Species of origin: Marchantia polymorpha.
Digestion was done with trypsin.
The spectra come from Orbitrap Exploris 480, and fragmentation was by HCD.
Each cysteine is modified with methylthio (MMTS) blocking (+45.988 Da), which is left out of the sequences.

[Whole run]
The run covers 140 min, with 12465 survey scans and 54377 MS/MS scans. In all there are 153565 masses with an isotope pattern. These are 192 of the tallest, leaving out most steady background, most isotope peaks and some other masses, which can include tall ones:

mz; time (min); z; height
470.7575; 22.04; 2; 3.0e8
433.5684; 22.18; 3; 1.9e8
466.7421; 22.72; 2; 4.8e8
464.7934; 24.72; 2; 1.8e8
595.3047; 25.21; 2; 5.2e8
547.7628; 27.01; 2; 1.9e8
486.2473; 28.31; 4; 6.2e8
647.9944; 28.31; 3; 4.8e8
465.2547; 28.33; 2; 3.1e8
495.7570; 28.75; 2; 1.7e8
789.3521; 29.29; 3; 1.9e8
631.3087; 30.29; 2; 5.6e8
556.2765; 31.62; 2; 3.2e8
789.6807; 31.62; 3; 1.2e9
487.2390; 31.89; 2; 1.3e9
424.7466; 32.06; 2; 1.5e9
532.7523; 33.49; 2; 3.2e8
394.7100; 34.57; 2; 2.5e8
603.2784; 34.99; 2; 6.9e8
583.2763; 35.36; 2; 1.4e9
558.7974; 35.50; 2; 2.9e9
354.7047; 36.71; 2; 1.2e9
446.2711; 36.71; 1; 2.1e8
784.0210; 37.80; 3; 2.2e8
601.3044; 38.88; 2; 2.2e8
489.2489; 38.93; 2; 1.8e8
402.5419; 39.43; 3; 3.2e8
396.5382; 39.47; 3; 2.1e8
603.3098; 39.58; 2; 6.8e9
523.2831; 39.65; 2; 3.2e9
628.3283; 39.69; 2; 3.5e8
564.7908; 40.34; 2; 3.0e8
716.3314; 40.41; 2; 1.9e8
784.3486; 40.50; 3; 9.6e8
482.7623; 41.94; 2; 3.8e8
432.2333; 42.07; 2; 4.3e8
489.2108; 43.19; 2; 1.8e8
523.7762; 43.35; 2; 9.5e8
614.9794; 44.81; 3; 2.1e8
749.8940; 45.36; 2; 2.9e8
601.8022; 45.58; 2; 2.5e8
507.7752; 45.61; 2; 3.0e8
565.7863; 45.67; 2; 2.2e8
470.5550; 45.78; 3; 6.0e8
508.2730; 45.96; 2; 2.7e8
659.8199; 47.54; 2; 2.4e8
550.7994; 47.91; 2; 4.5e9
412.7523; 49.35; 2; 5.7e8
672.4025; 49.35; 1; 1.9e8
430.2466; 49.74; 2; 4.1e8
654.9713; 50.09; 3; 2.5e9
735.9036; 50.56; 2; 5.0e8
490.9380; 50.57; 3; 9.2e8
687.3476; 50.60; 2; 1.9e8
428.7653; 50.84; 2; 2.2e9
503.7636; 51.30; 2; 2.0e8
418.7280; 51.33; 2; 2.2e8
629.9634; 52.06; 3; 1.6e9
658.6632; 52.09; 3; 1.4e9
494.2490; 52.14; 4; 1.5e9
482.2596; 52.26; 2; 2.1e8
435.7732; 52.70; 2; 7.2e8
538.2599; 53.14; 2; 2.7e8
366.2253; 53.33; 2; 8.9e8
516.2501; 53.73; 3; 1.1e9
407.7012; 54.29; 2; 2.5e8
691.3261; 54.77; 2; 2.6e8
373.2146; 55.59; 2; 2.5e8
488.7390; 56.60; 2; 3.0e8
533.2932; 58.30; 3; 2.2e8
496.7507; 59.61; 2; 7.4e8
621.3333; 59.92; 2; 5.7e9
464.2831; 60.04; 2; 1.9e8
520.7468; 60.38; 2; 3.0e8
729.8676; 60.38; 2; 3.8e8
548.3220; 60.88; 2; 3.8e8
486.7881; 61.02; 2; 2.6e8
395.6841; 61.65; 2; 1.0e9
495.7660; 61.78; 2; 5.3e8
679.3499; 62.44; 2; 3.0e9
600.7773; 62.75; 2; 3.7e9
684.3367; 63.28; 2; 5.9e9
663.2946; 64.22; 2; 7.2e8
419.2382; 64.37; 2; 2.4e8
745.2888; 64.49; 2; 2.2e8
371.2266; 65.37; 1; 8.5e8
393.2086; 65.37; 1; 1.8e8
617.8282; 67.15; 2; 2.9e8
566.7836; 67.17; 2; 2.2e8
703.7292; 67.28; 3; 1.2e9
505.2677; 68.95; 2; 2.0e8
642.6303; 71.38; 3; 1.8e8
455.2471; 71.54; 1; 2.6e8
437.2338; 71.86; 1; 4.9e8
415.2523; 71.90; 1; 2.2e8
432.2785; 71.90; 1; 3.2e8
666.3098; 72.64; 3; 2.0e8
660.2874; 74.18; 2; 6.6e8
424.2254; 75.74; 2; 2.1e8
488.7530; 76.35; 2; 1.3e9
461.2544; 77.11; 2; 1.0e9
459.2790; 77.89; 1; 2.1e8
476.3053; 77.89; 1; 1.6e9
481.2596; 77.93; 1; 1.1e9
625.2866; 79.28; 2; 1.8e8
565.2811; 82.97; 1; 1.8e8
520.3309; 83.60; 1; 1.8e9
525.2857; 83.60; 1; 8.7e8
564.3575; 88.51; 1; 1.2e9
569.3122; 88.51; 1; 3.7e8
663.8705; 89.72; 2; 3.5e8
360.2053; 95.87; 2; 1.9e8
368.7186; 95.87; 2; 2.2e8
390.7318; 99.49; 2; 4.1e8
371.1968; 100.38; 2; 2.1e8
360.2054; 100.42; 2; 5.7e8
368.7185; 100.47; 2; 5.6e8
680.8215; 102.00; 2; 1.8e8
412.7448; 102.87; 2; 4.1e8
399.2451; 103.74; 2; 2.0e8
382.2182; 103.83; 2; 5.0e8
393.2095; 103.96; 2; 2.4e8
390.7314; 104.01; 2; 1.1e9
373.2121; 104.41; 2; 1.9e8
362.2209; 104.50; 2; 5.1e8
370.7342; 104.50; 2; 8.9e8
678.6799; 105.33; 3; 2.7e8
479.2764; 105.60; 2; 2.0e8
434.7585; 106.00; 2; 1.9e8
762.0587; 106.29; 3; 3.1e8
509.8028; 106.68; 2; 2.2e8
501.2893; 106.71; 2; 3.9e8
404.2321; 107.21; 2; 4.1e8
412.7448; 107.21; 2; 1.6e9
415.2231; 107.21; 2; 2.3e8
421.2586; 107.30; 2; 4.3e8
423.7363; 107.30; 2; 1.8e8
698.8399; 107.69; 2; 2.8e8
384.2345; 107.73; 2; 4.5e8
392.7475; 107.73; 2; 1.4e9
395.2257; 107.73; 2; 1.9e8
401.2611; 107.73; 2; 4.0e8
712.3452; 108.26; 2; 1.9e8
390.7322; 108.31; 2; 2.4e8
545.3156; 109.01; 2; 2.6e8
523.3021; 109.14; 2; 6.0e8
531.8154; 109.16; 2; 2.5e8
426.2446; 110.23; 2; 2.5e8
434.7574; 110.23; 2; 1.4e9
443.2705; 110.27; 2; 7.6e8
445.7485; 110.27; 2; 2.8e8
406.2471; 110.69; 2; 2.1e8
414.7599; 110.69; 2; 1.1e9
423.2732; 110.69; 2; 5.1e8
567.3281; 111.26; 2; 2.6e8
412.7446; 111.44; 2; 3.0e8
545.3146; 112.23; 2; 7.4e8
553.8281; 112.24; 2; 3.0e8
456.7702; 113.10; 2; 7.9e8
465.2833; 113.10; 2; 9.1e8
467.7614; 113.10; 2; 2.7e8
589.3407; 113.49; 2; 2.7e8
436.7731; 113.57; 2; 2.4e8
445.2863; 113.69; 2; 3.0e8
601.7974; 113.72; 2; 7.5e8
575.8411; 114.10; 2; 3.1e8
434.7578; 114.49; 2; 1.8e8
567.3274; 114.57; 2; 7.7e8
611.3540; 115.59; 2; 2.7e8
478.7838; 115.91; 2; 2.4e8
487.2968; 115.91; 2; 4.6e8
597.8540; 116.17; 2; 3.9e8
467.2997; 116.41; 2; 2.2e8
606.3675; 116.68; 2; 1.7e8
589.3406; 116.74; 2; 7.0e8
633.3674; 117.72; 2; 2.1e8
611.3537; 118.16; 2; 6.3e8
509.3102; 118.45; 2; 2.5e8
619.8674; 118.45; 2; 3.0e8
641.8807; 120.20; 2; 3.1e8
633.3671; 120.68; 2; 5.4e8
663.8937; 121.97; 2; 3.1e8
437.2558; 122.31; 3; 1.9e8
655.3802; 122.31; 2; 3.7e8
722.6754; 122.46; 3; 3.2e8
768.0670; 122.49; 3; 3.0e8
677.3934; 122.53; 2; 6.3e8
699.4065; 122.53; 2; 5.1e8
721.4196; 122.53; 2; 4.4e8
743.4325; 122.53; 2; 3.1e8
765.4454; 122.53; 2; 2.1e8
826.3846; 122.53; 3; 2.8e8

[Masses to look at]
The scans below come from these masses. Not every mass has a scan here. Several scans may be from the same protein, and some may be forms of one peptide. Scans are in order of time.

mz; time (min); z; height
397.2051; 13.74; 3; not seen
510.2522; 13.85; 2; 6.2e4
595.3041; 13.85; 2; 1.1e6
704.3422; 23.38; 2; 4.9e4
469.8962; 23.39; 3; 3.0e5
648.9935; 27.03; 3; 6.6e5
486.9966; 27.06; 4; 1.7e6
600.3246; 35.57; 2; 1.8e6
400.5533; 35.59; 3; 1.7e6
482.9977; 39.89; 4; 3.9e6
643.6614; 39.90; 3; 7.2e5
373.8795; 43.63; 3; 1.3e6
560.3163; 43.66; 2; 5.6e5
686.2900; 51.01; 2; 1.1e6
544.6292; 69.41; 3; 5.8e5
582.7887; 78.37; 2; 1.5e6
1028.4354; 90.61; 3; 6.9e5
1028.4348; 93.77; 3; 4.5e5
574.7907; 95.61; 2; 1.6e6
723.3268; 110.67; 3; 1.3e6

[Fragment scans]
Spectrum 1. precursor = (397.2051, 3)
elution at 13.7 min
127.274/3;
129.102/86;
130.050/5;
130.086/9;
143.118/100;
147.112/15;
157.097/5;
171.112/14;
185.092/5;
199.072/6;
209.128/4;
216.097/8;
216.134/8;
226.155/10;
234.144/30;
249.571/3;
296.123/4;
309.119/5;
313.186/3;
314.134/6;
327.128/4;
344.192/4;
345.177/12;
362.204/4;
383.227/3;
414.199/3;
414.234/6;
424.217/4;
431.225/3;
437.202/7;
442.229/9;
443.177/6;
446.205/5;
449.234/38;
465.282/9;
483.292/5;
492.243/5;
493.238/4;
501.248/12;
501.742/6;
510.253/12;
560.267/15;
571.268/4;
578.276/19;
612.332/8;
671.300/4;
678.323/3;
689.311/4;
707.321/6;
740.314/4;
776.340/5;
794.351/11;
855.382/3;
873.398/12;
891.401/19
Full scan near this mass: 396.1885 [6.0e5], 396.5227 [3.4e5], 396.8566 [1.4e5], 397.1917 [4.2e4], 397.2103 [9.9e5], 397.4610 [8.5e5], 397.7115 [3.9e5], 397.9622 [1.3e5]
Peak assignments:
147.112	y1
234.144	y2
362.204	y3
449.234	y4
578.276	y5
707.321	y6
794.351	y7
891.401	y8
446.205	y8(2+)
510.253	y9(2+)
171.112	b2
483.292	b5
612.332	b6
129.102	y1-H2O
130.086	y1-NH3
216.134	y2-H2O
344.192	y3-H2O
345.177	y3-NH3
431.225	y4-H2O
560.267	y5-H2O
689.311	y6-H2O
776.340	y7-H2O
873.398	y8-H2O
437.202	y8-H2O(2+)
501.248	y9-H2O(2+)
501.742	y9-NH3(2+)
465.282	b5-H2O
143.118	a2
157.097	int. PS-CO
185.092	int. PS
216.097	int. SQ
226.155	int. KP
296.123	int. PSE-H2O
313.186	int. KPS
314.134	int. PSE
442.229	int. KPSE
443.177	int. PSEE
Candidates, best first: {"GLKPSEESQSK": "confident"}
Protein: LysM domain-containing protein (AXG93_4448s1050, A0A176VD03)

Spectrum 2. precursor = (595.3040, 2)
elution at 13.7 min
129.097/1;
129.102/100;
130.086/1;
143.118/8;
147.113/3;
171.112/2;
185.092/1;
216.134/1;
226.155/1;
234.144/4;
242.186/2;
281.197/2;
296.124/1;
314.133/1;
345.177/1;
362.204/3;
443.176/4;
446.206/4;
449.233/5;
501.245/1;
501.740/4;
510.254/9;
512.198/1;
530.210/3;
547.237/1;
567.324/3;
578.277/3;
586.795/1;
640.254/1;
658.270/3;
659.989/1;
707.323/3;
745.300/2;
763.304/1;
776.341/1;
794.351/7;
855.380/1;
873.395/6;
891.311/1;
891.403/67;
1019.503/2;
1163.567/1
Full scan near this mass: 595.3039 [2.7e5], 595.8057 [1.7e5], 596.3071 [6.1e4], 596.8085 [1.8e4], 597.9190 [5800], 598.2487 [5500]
The same neutral mass as scan 1, at another charge and at about the same time. Shared peaks include scan 1's y3, y4, y5, y6, y7, y8, y8(2+) and y9(2+).
Peak assignments:
147.113	y1
234.144	y2
362.204	y3
449.233	y4
578.277	y5
707.323	y6
794.351	y7
891.403	y8
446.206	y8(2+)
1019.503	y9
510.254	y9(2+)
171.112	b2
129.102	y1-H2O
130.086	y1-NH3
216.134	y2-H2O
345.177	y3-NH3
776.341	y7-H2O
873.395	y8-H2O
501.245	y9-H2O(2+)
501.740	y9-NH3(2+)
281.197	b3-H2O
143.118	a2
586.795	parent-NH3(2+)
185.092	int. PS
226.155	int. KP
242.186	int. LK
296.124	int. PSE-H2O
314.133	int. PSE
443.176	int. PSEE
530.210	int. PSEES
658.270	int. PSEESQ
Candidates, best first: {"GLKPSEESQSK": "confident"}
Protein: LysM domain-containing protein (AXG93_4448s1050, A0A176VD03)

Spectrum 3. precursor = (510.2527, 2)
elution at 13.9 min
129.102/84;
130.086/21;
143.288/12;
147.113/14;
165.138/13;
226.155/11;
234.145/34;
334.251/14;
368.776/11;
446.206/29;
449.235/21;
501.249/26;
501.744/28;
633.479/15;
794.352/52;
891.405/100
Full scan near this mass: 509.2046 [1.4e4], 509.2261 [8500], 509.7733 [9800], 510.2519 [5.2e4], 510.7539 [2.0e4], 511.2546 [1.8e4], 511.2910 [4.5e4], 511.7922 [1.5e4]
Against scan 2, this peptide measures about 170.10 Da lighter. The two peak together, so the shorter may have broken off the longer in the ion source. Recurring here: that scan's y1, y2, y4, y7, y8 and y8(2+).
Peak assignments:
147.113	y1
234.145	y2
449.235	y4
794.352	y7
891.405	y8
446.206	y8(2+)
226.155	b2
129.102	y1-H2O
130.086	y1-NH3
501.249	parent-H2O(2+)
501.744	parent-NH3(2+)
Candidates, best first: {"KPSEESQSK": "confident"}
Protein: LysM domain-containing protein (AXG93_4448s1050, A0A176VD03)

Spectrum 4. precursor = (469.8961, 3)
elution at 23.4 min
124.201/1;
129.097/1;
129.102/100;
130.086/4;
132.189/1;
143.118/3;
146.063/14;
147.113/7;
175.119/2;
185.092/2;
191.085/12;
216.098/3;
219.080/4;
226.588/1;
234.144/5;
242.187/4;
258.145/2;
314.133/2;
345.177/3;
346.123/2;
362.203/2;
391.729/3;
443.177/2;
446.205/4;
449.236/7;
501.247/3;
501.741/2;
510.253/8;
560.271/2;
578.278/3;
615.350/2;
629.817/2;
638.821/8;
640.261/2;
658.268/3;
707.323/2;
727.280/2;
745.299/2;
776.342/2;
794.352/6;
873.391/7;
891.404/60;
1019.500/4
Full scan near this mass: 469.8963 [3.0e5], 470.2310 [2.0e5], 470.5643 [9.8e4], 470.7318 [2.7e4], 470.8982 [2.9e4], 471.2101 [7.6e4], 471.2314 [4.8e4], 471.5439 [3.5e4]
Relative to scan 1, the neutral mass is about 218.07 Da heavier. Recurring here: scan 1's y3, y4, y5, y6, y7, y8, y8(2+) and y9(2+).
Peak assignments:
147.113	y1
234.144	y2
362.203	y3
449.236	y4
578.278	y5
707.323	y6
794.352	y7
891.404	y8
446.205	y8(2+)
1019.500	y9
510.253	y9(2+)
638.821	y12(2+)
219.080	b2
129.102	y1-H2O
130.086	y1-NH3
345.177	y3-NH3
560.271	y5-H2O
776.342	y7-H2O
873.391	y8-H2O
501.247	y9-H2O(2+)
501.741	y9-NH3(2+)
629.817	y12-H2O(2+)
191.085	a2
185.092	int. PS
216.098	int. SQ
242.187	int. LK
258.145	int. SGL
314.133	int. PSE
346.123	int. SEE
443.177	int. PSEE
658.268	int. PSEESQ
Candidates, best first: {"MSGLKPSEESQSK": "confident"}
Protein: LysM domain-containing protein (AXG93_4448s1050, A0A176VD03)

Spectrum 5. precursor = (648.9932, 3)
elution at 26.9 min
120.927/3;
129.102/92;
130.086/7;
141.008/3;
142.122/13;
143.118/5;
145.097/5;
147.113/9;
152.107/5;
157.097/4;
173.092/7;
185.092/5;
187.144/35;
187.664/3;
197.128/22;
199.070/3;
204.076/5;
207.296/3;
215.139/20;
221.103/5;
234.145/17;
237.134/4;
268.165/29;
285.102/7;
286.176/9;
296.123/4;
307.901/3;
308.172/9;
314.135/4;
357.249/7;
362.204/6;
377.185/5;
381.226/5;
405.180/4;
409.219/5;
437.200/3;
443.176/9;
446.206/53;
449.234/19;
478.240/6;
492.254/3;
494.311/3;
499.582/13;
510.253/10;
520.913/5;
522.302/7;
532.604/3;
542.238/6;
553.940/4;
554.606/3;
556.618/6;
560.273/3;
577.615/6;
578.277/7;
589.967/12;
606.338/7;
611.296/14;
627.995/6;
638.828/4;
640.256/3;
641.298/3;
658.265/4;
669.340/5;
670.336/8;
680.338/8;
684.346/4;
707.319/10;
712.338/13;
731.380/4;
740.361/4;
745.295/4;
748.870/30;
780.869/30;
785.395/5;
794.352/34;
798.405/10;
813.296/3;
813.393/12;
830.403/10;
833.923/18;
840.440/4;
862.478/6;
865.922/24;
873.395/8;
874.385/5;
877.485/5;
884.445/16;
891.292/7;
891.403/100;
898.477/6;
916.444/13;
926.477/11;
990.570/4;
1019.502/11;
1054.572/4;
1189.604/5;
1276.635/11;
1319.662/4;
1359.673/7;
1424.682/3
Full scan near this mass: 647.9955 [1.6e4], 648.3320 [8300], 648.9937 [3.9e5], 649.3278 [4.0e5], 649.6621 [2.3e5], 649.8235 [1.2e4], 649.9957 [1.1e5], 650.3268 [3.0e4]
Against scan 4, this peptide measures about 537.29 Da heavier. Shared peaks include scan 4's y5, y6, y7, y8, y8(2+), y9, y9(2+) and y12(2+).
Peak assignments:
147.113	y1
234.145	y2
362.204	y3
449.234	y4
578.277	y5
707.319	y6
794.352	y7
891.403	y8
446.206	y8(2+)
1019.502	y9
510.253	y9(2+)
1189.604	y11
1276.635	y12
638.828	y12(2+)
712.338	y13(2+)
780.869	y14(2+)
830.403	y15(2+)
553.940	y15(3+)
865.922	y16(2+)
577.615	y16(3+)
916.444	y17(2+)
611.296	y17(3+)
215.139	b2
286.176	b3
522.302	b5
669.340	b6
813.393	b8
926.477	b9
1054.572	b10
684.346	b13(2+)
748.870	b14(2+)
129.102	y1-H2O
130.086	y1-NH3
173.092	y3-NH3(2+)
560.273	y5-H2O
873.395	y8-H2O
874.385	y8-NH3
437.200	y8-H2O(2+)
1359.673	y13-CH4SO
680.338	y13-CH4SO(2+)
798.405	y15-CH4SO(2+)
833.923	y16-CH4SO(2+)
884.445	y17-CH4SO(2+)
197.128	b2-H2O
268.165	b3-H2O
862.478	b9-CH4SO
990.570	b10-CH4SO
740.361	b14-NH3(2+)
187.144	a2
494.311	a5
785.395	a8
898.477	a9
157.097	int. PS-CO
185.092	int. PS
237.134	int. VH
285.102	int. HM(ox)
296.123	int. PSE-H2O
308.172	int. AVH
314.135	int. PSE
405.180	int. M(ox)SGL
409.219	int. TAVH
443.176	int. PSEE
658.265	int. PSEESQ
Candidates, best first: {"ITAVHM(ox)SGLKPSEESQSK": "confident"}
Protein: LysM domain-containing protein (AXG93_4448s1050, A0A176VD03)

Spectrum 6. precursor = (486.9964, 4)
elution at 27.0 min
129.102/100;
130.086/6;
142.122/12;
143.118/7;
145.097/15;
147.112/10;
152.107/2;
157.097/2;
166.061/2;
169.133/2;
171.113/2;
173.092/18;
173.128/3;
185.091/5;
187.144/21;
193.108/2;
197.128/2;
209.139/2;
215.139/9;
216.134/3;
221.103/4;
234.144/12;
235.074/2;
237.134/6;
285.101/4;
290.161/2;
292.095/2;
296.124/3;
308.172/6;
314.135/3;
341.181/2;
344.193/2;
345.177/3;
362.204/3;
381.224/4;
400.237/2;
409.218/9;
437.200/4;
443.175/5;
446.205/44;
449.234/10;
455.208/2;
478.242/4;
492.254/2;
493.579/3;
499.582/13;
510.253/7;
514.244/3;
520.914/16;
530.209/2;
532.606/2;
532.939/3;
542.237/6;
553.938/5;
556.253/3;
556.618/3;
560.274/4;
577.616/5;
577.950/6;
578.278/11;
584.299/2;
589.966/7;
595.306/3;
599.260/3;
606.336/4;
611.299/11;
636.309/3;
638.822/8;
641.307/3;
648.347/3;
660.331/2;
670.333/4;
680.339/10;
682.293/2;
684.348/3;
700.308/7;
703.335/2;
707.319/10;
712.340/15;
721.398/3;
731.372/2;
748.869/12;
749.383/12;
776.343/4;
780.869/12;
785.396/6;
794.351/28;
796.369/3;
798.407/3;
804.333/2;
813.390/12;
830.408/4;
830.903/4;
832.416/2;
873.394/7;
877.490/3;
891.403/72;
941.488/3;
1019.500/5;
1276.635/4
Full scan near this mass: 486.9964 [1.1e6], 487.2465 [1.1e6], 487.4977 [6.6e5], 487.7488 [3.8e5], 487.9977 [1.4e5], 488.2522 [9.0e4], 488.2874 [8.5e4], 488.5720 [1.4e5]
Same neutral mass as scan 5, at another charge and at about the same time. Recurring here: that scan's y12, y12(2+), y13(2+), y14(2+), y15(2+), y15(3+), y16(3+) and y17(3+).
Peak assignments:
147.112	y1
234.144	y2
362.204	y3
449.234	y4
578.278	y5
707.319	y6
794.351	y7
891.403	y8
446.205	y8(2+)
1019.500	y9
510.253	y9(2+)
595.306	y11(2+)
1276.635	y12
638.822	y12(2+)
712.340	y13(2+)
780.869	y14(2+)
520.914	y14(3+)
830.408	y15(2+)
553.938	y15(3+)
577.616	y16(3+)
611.299	y17(3+)
215.139	b2
813.390	b8
684.348	b13(2+)
748.869	b14(2+)
499.582	b14(3+)
129.102	y1-H2O
130.086	y1-NH3
216.134	y2-H2O
344.193	y3-H2O
345.177	y3-NH3
173.092	y3-NH3(2+)
776.343	y7-H2O
873.394	y8-H2O
437.200	y8-H2O(2+)
680.339	y13-CH4SO(2+)
703.335	y13-H2O(2+)
798.407	y15-CH4SO(2+)
197.128	b2-H2O
187.144	a2
785.396	a8
143.118	int. AV-CO
157.097	int. PS-CO
171.113	int. AV
185.091	int. PS
209.139	int. VH-CO
235.074	int. M(ox)S
237.134	int. VH
285.101	int. HM(ox)
292.095	int. M(ox)SG
296.124	int. PSE-H2O
308.172	int. AVH
314.135	int. PSE
409.218	int. TAVH
443.175	int. PSEE
455.208	int. AVHM(ox)
530.209	int. PSEES
577.950	y16(3+) iso1
830.903	y15(2+) iso1
Candidates, best first: {"ITAVHM(ox)SGLKPSEESQSK": "confident"}
Protein: LysM domain-containing protein (AXG93_4448s1050, A0A176VD03)

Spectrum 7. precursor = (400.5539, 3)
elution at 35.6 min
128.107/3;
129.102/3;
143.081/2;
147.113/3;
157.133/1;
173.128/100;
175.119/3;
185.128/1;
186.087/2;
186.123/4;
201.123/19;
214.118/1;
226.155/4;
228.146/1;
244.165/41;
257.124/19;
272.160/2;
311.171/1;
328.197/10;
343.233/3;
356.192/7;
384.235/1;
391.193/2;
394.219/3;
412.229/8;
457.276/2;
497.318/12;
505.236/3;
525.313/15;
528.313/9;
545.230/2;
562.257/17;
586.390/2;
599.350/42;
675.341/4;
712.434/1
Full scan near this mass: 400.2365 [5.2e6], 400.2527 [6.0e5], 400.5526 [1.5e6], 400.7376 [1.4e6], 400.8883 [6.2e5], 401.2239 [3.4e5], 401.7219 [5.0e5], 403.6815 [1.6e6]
Peak assignments:
175.119	y1
391.193	y3
505.236	y4
562.257	y5
675.341	y6
228.146	b2
412.229	b4
525.313	b5
545.230	y5-NH3
394.219	b4-H2O
384.235	a4
497.318	a5
Candidates, best first: {"RAPSLLGNSER": "confident"}
Protein: LysM domain-containing protein (AXG93_4448s1050, A0A176VD03)

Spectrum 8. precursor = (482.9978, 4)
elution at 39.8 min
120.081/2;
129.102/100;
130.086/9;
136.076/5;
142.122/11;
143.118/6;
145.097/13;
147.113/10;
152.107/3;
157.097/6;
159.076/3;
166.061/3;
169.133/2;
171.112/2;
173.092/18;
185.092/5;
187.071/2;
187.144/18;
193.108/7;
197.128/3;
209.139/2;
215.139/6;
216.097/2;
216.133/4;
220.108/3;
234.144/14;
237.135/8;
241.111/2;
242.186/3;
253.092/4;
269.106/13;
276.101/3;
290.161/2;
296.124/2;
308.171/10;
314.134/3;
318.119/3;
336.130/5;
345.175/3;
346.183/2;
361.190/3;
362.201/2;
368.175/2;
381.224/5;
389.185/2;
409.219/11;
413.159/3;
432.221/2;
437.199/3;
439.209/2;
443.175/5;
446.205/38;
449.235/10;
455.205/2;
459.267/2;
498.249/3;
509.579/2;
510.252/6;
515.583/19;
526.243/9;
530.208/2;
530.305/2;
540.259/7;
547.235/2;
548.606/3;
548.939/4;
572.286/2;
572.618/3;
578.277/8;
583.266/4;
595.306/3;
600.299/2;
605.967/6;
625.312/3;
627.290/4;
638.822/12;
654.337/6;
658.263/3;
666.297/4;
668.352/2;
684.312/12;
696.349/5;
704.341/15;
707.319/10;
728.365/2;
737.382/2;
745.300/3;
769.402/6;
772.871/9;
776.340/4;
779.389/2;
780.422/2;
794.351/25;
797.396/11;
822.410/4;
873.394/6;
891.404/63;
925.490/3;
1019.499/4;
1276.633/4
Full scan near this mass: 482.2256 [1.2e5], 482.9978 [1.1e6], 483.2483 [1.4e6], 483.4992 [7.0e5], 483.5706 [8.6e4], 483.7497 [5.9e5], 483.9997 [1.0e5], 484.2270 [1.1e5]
Against scan 6, this peptide measures about 15.99 Da lighter. Shared peaks include scan 6's y7, y8, y8(2+), y9, y9(2+), y11(2+), y12 and y12(2+). Shifted by that mass, divided by the ion's charge: scan 6's b8 to 797.396, y13(2+) to 704.341, y14(2+) to 772.871, y14(3+) to 515.583, y15(2+) to 822.410.
Peak assignments:
147.113	y1
234.144	y2
362.201	y3
449.235	y4
578.277	y5
707.319	y6
794.351	y7
891.404	y8
446.205	y8(2+)
1019.499	y9
510.252	y9(2+)
595.306	y11(2+)
1276.633	y12
638.822	y12(2+)
704.341	y13(2+)
772.871	y14(2+)
515.583	y14(3+)
822.410	y15(2+)
548.606	y15(3+)
572.286	y16(3+)
605.967	y17(3+)
215.139	b2
797.396	b8
129.102	y1-H2O
130.086	y1-NH3
216.133	y2-H2O
345.175	y3-NH3
173.092	y3-NH3(2+)
776.340	y7-H2O
873.394	y8-H2O
437.199	y8-H2O(2+)
197.128	b2-H2O
779.389	b8-H2O
187.144	a2
769.402	a8
143.118	int. AV-CO
157.097	int. PS-CO
171.112	int. AV
185.092	int. PS
209.139	int. VH-CO
216.097	int. SQ
237.135	int. VH
241.111	int. HM-CO
242.186	int. LK
269.106	int. HM
276.101	int. MSG
296.124	int. PSE-H2O
308.171	int. AVH
314.134	int. PSE
368.175	int. VHM
389.185	int. MSGL
409.219	int. TAVH
413.159	int. HMSG
439.209	int. AVHM
443.175	int. PSEE
455.205	int. VHMS
530.208	int. PSEES
658.263	int. PSEESQ
548.939	y15(3+) iso1
572.618	y16(3+) iso1
Candidates, best first: {"ITAVHMSGLKPSEESQSK": "confident"}
Protein: LysM domain-containing protein (AXG93_4448s1050, A0A176VD03)

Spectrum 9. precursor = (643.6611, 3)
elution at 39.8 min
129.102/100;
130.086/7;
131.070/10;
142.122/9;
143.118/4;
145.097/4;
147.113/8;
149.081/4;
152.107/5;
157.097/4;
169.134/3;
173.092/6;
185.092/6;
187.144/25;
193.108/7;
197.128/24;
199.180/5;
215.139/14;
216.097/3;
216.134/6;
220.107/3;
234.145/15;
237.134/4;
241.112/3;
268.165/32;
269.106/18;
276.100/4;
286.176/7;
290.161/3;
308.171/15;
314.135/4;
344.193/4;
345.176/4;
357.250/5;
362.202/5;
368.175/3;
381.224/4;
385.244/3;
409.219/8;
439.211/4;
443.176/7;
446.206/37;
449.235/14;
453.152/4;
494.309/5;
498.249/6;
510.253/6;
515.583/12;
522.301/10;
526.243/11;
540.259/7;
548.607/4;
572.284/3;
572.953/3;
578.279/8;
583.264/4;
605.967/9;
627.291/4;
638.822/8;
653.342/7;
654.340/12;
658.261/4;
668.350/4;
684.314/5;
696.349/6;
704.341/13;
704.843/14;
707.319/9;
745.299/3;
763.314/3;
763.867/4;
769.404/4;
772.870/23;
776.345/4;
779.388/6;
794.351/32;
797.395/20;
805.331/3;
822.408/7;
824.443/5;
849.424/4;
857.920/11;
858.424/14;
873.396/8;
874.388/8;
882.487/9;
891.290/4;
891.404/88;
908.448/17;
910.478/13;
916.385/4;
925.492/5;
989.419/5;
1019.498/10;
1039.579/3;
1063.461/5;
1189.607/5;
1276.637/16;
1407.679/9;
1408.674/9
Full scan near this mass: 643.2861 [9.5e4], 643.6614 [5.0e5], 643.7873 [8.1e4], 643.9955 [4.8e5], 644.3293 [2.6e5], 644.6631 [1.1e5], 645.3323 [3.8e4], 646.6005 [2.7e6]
Same neutral mass as scan 8, in a different charge state and at about the same time. The peaks in common include that scan's y12, y12(2+), y13(2+), y14(2+), y15(2+), y15(3+), y16(3+) and y17(3+).
Peak assignments:
147.113	y1
234.145	y2
362.202	y3
449.235	y4
578.279	y5
707.319	y6
794.351	y7
891.404	y8
446.206	y8(2+)
1019.498	y9
510.253	y9(2+)
1189.607	y11
1276.637	y12
638.822	y12(2+)
1407.679	y13
704.341	y13(2+)
772.870	y14(2+)
822.408	y15(2+)
548.607	y15(3+)
857.920	y16(2+)
572.284	y16(3+)
908.448	y17(2+)
605.967	y17(3+)
215.139	b2
286.176	b3
385.244	b4
522.301	b5
653.342	b6
797.395	b8
910.478	b9
129.102	y1-H2O
130.086	y1-NH3
216.134	y2-H2O
344.193	y3-H2O
345.176	y3-NH3
173.092	y3-NH3(2+)
776.345	y7-H2O
873.396	y8-H2O
763.867	y14-H2O(2+)
197.128	b2-H2O
268.165	b3-H2O
779.388	b8-H2O
187.144	a2
357.250	a4
494.309	a5
769.404	a8
882.487	a9
157.097	int. PS-CO
185.092	int. PS
216.097	int. SQ
237.134	int. VH
241.112	int. HM-CO
269.106	int. HM
276.100	int. MSG
308.171	int. AVH
314.135	int. PSE
368.175	int. VHM
409.219	int. TAVH
439.211	int. AVHM
443.176	int. PSEE
704.843	y13(2+) iso1
858.424	y16(2+) iso1
1408.674	y13 iso1
Candidates, best first: {"ITAVHMSGLKPSEESQSK": "confident"}
Protein: LysM domain-containing protein (AXG93_4448s1050, A0A176VD03)

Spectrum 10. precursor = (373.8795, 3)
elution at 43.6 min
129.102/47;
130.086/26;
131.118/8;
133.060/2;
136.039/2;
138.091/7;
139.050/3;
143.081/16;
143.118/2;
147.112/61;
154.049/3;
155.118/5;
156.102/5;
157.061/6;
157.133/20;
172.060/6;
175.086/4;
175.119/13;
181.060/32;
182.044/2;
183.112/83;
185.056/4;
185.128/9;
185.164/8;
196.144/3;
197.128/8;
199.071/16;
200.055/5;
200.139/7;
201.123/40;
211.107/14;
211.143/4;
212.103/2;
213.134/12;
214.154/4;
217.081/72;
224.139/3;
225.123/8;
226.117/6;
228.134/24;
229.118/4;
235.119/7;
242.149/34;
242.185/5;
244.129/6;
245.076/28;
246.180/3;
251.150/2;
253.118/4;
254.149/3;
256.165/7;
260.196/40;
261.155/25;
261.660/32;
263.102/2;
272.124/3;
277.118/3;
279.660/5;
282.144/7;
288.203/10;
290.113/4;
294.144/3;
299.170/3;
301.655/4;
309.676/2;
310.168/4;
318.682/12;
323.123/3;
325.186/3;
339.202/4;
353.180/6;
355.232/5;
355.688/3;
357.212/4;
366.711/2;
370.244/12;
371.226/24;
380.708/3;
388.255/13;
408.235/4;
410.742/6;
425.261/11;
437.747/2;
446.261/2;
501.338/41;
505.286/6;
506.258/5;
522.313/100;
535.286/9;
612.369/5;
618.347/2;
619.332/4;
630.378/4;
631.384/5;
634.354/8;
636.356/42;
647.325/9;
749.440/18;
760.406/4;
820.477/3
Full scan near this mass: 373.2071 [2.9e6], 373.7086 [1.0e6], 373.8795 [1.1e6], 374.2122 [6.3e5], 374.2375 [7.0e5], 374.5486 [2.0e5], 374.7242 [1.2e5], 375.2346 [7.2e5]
Peak assignments:
175.119	y1
288.203	y2
425.261	y3
213.134	y3(2+)
522.313	y4
261.660	y4(2+)
636.356	y5
318.682	y5(2+)
749.440	y6
820.477	y7
410.742	y7(2+)
446.261	y8(2+)
229.118	b2
408.235	y3-NH3
505.286	y4-NH3
619.332	y5-NH3
310.168	y5-NH3(2+)
366.711	y6-NH3(2+)
437.747	y8-NH3(2+)
211.107	b2-H2O
282.144	b3-H2O
353.180	b4-H2O
201.123	a2
242.149	int. VAA
256.165	int. AAL
299.170	int. ALN
325.186	int. LNP
355.232	int. VAAL
Candidates, best first: {"EVAALNPHIR": "confident"}
Protein: LysM domain-containing protein (AXG93_4448s1050, A0A176VD03)

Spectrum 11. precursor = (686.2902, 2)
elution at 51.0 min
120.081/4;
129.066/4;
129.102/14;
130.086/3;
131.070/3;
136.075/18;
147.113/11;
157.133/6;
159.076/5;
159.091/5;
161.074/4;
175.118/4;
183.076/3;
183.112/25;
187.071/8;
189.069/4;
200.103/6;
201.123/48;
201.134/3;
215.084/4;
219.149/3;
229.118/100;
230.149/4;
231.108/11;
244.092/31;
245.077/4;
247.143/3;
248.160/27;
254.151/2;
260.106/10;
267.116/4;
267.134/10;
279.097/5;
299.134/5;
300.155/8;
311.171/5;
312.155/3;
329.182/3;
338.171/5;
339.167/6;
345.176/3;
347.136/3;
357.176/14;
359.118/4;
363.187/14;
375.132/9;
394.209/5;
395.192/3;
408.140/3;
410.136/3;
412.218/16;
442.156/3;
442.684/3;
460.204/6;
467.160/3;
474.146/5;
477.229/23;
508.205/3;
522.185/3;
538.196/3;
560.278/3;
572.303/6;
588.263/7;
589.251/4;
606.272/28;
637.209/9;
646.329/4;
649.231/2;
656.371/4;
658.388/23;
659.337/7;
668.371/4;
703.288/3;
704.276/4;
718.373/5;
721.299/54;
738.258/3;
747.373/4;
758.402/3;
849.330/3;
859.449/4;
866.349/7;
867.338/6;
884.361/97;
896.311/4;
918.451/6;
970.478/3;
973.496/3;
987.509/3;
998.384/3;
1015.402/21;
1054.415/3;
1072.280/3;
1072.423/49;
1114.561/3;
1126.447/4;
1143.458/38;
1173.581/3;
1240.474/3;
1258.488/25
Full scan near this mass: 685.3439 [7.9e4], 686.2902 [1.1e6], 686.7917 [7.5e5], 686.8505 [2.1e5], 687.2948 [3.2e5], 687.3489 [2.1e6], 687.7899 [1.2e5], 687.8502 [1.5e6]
Peak assignments:
147.113	y1
248.160	y2
363.187	y3
477.229	y4
606.272	y5
721.299	y6
884.361	y7
442.684	y7(2+)
1015.402	y8
508.205	y8(2+)
1072.423	y9
1143.458	y10
1258.488	y11
229.118	b2
300.155	b3
357.176	b4
129.102	y1-H2O
130.086	y1-NH3
230.149	y2-H2O
345.176	y3-H2O
460.204	y4-NH3
588.263	y5-H2O
589.251	y5-NH3
703.288	y6-H2O
704.276	y6-NH3
866.349	y7-H2O
867.338	y7-NH3
998.384	y8-NH3
1054.415	y9-H2O
1240.474	y11-H2O
339.167	b4-H2O
201.123	a2
329.182	a4
129.066	int. AG
159.076	int. DA-CO
161.074	int. GM-CO
187.071	int. DA
189.069	int. GM
244.092	int. EN
245.077	int. DE
260.106	int. AGM
279.097	int. YD
359.118	int. DEN
375.132	int. DAGM
408.140	int. YDE
410.136	int. MYD
467.160	int. GMYD
474.146	int. DEND
522.185	int. YDEN
136.075	immonium Y
Candidates, best first: {"LDAGMYDENDTK": "confident"}
Protein: LysM domain-containing protein (AXG93_4448s1050, A0A176VD03)

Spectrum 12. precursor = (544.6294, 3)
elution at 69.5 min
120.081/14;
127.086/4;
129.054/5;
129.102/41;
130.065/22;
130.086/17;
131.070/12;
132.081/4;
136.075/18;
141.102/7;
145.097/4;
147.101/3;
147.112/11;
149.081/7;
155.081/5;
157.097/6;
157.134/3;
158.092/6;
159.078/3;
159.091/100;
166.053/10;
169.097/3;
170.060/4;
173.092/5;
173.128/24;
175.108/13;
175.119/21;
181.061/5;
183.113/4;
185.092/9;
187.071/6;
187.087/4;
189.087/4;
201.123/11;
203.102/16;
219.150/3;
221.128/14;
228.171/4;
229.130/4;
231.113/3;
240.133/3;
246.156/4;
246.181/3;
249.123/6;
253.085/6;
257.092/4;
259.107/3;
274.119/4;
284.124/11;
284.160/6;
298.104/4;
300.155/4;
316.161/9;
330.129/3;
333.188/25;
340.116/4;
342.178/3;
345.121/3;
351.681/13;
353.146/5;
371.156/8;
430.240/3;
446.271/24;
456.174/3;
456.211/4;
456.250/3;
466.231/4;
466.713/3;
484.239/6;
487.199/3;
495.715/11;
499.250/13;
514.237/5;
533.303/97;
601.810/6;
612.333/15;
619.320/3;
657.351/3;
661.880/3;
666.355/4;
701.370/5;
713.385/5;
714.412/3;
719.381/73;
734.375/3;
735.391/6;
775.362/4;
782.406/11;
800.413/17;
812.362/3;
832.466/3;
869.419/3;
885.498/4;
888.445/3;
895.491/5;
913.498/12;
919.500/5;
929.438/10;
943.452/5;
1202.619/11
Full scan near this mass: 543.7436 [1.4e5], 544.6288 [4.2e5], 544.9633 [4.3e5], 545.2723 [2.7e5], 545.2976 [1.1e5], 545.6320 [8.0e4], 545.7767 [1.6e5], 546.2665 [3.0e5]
Peak assignments:
175.119	y1
246.156	y2
333.188	y3
446.271	y4
533.303	y5
719.381	y6
832.466	y7
919.500	y8
1202.619	y11
601.810	y11(2+)
203.102	b2
713.385	b7
800.413	b8
913.498	b9
158.092	y1-NH3
229.130	y2-NH3
316.161	y3-NH3
701.370	y6-H2O
351.681	y6-NH3(2+)
657.351	y12-NH3(2+)
185.092	b2-H2O
284.160	b3-H2O
782.406	b8-H2O
895.491	b9-H2O
175.108	a2
885.498	a9
127.086	int. PG-CO
155.081	int. PG
159.078	int. SA
173.128	int. TV-CO
183.113	int. TV-H2O
187.071	int. GE
201.123	int. TV
228.171	int. VK
274.119	int. WS
284.124	int. PGE
371.156	int. PGES
484.239	int. PGESL
159.091	immonium W
Candidates, best first: {"TTVKPGESLWSISAR": "confident"}
Protein: LysM domain-containing protein (AXG93_4448s1050, A0A176VD03)

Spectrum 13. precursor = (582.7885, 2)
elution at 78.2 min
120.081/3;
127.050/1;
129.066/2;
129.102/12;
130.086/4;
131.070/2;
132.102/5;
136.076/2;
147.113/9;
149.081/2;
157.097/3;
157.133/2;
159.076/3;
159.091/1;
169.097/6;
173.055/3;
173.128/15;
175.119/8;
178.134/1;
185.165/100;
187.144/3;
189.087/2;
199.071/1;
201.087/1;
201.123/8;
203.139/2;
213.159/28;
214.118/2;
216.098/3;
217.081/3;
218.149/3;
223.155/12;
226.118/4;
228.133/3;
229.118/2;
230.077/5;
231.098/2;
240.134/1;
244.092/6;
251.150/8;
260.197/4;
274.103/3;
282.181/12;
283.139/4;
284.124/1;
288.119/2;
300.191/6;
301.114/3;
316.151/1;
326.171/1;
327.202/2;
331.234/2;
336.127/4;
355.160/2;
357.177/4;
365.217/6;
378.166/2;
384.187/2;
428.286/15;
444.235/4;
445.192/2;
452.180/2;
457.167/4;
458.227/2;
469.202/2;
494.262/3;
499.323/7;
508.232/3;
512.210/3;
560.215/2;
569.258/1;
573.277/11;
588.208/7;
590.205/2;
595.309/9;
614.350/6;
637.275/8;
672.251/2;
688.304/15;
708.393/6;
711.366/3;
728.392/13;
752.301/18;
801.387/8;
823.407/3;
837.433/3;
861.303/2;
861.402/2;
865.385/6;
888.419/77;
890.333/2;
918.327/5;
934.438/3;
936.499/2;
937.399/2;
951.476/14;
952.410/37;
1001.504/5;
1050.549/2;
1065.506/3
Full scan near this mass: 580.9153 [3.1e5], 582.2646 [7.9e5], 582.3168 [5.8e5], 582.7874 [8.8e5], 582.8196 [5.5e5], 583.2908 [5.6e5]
Peak assignments:
175.119	y1
508.232	y3
637.275	y4
752.301	y5
865.385	y6
952.410	y7
1065.506	y8
213.159	b2
300.191	b3
444.235	y3-CH4SO
573.277	y4-CH4SO
688.304	y5-CH4SO
801.387	y6-CH4SO
888.419	y7-CH4SO
1001.504	y8-CH4SO
282.181	b3-H2O
185.165	a2
316.151	int. SID
445.192	int. SIDE
159.091	immonium W
Candidates, best first: {"VISIDEWM(ox)R": "confident"}
Protein: LysM domain-containing protein (AXG93_4448s1050, A0A176VD03)
Likely also present: HICGMTGDGVNDAPALK, 3+, precursor 582.26. Ions: y1 147.113, b2 251.150, y2 260.197, y3 331.234, y4 428.286, b4 457.167, y5 499.323, b5 588.208, y6 614.350, y7 728.392, b8 861.303, b9 918.327

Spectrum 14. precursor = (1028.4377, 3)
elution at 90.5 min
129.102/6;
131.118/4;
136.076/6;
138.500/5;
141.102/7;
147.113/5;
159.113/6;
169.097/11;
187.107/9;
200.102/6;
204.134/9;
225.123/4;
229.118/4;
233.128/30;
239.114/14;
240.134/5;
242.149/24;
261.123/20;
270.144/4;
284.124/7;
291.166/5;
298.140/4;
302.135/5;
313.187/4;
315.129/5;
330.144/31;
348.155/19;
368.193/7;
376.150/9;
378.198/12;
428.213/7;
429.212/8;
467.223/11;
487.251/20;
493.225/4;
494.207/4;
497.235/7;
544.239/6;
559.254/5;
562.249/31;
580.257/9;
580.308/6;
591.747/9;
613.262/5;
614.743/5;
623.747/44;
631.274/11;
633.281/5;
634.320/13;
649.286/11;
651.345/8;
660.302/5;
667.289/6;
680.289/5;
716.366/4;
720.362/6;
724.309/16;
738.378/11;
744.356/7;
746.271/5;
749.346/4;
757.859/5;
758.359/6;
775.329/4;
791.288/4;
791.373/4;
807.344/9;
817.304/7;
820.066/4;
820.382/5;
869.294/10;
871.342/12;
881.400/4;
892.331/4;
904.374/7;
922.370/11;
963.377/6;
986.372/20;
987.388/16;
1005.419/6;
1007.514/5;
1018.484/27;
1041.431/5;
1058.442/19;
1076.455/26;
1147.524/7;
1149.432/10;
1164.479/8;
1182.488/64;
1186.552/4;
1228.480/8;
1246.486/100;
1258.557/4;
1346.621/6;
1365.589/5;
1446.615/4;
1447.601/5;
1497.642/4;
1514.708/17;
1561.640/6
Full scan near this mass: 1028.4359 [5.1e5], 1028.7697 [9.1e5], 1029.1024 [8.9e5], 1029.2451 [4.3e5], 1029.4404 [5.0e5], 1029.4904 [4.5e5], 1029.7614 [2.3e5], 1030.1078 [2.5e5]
Peak assignments:
147.113	y1
204.134	y2
291.166	y3
378.198	y4
493.225	y5
580.257	y6
667.289	y7
724.309	y8
871.342	y9
986.372	y10
1149.432	y11
1246.486	y12
623.747	y12(2+)
680.289	y13(2+)
1446.615	y14
1561.640	y15
242.149	b2
313.187	b3
428.213	b4
559.254	b5
660.302	b6
775.329	b7
904.374	b8
1005.419	b9
1076.455	b10
129.102	y1-H2O
187.107	y2-NH3
562.249	y6-H2O
807.344	y9-CH4SO
922.370	y10-CH4SO
1182.488	y12-CH4SO
1228.480	y12-H2O
591.747	y12-CH4SO(2+)
614.743	y12-H2O(2+)
1497.642	y15-CH4SO
225.123	b2-NH3
1058.442	b10-H2O
141.102	int. AP-CO
169.097	int. AP
200.102	int. QA
233.128	int. PY-CO
261.123	int. PY
270.144	int. TAP
284.124	int. ETA-H2O
302.135	int. ETA
315.129	int. QAD
330.144	int. PYS-H2O
348.155	int. PYS
376.150	int. PYD
649.286	int. PYSVDS
136.076	immonium Y
Candidates, best first: {"IQADMTDETAPYSVDSLPYDM(ox)GSSDSSGK": "confident"}
Protein: LysM domain-containing protein (AXG93_4448s1050, A0A176VD03)

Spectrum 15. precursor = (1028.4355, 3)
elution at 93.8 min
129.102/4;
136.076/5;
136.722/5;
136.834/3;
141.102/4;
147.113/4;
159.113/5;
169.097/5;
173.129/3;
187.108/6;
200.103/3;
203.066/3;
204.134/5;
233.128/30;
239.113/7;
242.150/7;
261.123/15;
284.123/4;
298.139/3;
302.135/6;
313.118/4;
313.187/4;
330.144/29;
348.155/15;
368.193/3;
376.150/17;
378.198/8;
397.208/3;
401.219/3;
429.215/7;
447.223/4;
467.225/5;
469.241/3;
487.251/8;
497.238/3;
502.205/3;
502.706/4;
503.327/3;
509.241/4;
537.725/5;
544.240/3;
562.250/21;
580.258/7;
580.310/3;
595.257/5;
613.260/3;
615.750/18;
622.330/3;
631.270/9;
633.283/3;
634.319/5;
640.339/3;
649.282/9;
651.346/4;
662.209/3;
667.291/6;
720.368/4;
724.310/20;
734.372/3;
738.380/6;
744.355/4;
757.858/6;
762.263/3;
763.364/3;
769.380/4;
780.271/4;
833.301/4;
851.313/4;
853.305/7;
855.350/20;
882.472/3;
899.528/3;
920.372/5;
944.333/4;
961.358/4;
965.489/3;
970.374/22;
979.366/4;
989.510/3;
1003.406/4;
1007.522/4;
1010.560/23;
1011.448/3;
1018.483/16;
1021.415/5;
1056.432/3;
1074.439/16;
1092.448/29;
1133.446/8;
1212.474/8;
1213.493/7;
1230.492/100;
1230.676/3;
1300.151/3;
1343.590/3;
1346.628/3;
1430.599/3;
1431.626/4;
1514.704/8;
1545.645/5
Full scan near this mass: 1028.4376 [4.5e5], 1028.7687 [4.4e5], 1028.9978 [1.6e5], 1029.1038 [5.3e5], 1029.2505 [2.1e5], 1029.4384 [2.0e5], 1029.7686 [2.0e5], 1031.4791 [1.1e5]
Same precursor as scan 14, but 3 min later. A modification may sit on another residue here, which would move the fragments between the two sites. Shared peaks include scan 14's b2, b3, y1, y2, y4, y6, y7 and y8.
Peak assignments:
147.113	y1
204.134	y2
378.198	y4
580.258	y6
667.291	y7
724.310	y8
855.350	y9
970.374	y10
1133.446	y11
1230.492	y12
615.750	y12(2+)
1343.590	y13
1430.599	y14
1545.645	y15
242.150	b2
313.187	b3
920.372	b8
1021.415	b9
1092.448	b10
129.102	y1-H2O
187.108	y2-NH3
562.250	y6-H2O
649.282	y7-H2O
1212.474	y12-H2O
1003.406	b9-H2O
1074.439	b10-H2O
141.102	int. AP-CO
169.097	int. AP
200.103	int. QA
203.066	int. DS
233.128	int. PY-CO
261.123	int. PY
284.123	int. ETA-H2O
302.135	int. ETA
330.144	int. PYS-H2O
348.155	int. PYS
376.150	int. PYD
447.223	int. PYSV
136.076	immonium Y
Candidates, best first: {"IQADM(ox)TDETAPYSVDSLPYDMGSSDSSGK": "confident"}
Protein: LysM domain-containing protein (AXG93_4448s1050, A0A176VD03)

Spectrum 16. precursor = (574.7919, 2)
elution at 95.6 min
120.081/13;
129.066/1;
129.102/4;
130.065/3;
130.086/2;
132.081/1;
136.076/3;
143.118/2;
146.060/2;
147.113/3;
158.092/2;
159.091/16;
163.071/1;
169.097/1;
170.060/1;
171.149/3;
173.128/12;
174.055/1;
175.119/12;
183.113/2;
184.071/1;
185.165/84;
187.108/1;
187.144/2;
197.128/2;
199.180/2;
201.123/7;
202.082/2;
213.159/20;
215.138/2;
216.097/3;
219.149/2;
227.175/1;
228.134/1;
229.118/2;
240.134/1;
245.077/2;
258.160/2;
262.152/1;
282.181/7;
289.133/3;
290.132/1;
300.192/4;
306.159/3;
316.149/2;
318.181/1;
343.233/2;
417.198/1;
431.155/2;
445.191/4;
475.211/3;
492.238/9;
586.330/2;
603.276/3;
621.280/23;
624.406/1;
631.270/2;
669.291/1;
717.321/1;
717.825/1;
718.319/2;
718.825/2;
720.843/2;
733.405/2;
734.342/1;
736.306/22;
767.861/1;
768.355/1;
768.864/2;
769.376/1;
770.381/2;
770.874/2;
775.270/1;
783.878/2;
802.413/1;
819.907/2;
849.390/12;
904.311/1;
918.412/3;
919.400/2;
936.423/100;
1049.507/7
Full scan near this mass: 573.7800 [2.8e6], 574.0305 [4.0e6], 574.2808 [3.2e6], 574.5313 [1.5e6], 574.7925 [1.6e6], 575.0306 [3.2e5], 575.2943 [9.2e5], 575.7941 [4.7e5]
Relative to scan 13, the neutral mass is about 15.99 Da lighter. Shared peaks include that scan's b2, b3 and y1. Shifted by that mass: that scan's y3 to 492.238, y4 to 621.280, y5 to 736.306, y6 to 849.390, y7 to 936.423.
Peak assignments:
175.119	y1
306.159	y2
492.238	y3
621.280	y4
736.306	y5
849.390	y6
936.423	y7
1049.507	y8
213.159	b2
300.192	b3
158.092	y1-NH3
289.133	y2-NH3
475.211	y3-NH3
918.412	y7-H2O
919.400	y7-NH3
282.181	b3-H2O
185.165	a2
173.128	int. IS-CO
183.113	int. IS-H2O
201.123	int. IS
229.118	int. ID
245.077	int. DE
316.149	int. SID
431.155	int. DEW
445.191	int. SIDE
159.091	immonium W
Candidates, best first: {"VISIDEWMR": "confident"}
Protein: LysM domain-containing protein (AXG93_4448s1050, A0A176VD03)

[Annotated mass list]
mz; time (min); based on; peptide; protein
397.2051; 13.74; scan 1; GLKPSEESQSK; LysM domain-containing protein (A0A176VD03)
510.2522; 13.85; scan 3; KPSEESQSK; LysM domain-containing protein (A0A176VD03)
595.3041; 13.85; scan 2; GLKPSEESQSK; LysM domain-containing protein (A0A176VD03)
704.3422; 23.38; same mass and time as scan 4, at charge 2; MSGLKPSEESQSK; LysM domain-containing protein (A0A176VD03)
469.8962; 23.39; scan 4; MSGLKPSEESQSK; LysM domain-containing protein (A0A176VD03)
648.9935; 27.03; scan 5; ITAVHM(ox)SGLKPSEESQSK; LysM domain-containing protein (A0A176VD03)
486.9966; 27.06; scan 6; ITAVHM(ox)SGLKPSEESQSK; LysM domain-containing protein (A0A176VD03)
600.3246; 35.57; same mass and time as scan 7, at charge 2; RAPSLLGNSER; LysM domain-containing protein (A0A176VD03)
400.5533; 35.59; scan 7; RAPSLLGNSER; LysM domain-containing protein (A0A176VD03)
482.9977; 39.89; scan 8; ITAVHMSGLKPSEESQSK; LysM domain-containing protein (A0A176VD03)
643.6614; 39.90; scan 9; ITAVHMSGLKPSEESQSK; LysM domain-containing protein (A0A176VD03)
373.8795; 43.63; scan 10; EVAALNPHIR; LysM domain-containing protein (A0A176VD03)
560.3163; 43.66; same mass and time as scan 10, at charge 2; EVAALNPHIR; LysM domain-containing protein (A0A176VD03)
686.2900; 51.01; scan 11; LDAGMYDENDTK; LysM domain-containing protein (A0A176VD03)
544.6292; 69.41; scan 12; TTVKPGESLWSISAR; LysM domain-containing protein (A0A176VD03)
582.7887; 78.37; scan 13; VISIDEWM(ox)R; LysM domain-containing protein (A0A176VD03)
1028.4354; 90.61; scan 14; IQADMTDETAPYSVDSLPYDM(ox)GSSDSSGK; LysM domain-containing protein (A0A176VD03)
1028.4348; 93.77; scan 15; IQADM(ox)TDETAPYSVDSLPYDMGSSDSSGK; LysM domain-containing protein (A0A176VD03)
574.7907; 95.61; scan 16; VISIDEWMR; LysM domain-containing protein (A0A176VD03)
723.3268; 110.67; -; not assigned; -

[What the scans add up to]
- Scans 1, 2, 3, 4, 5, 6, 7, 8, 9, 10, 11, 12, 13, 14, 15 and 16: 10 peptides of LysM domain-containing protein (AXG93_4448s1050, A0A176VD03). These scans cover residues 1440-1468, 1507-1527, 1617-1627, 1647-1664, 1713-1727 and 1737-1746 of its 1783 residues.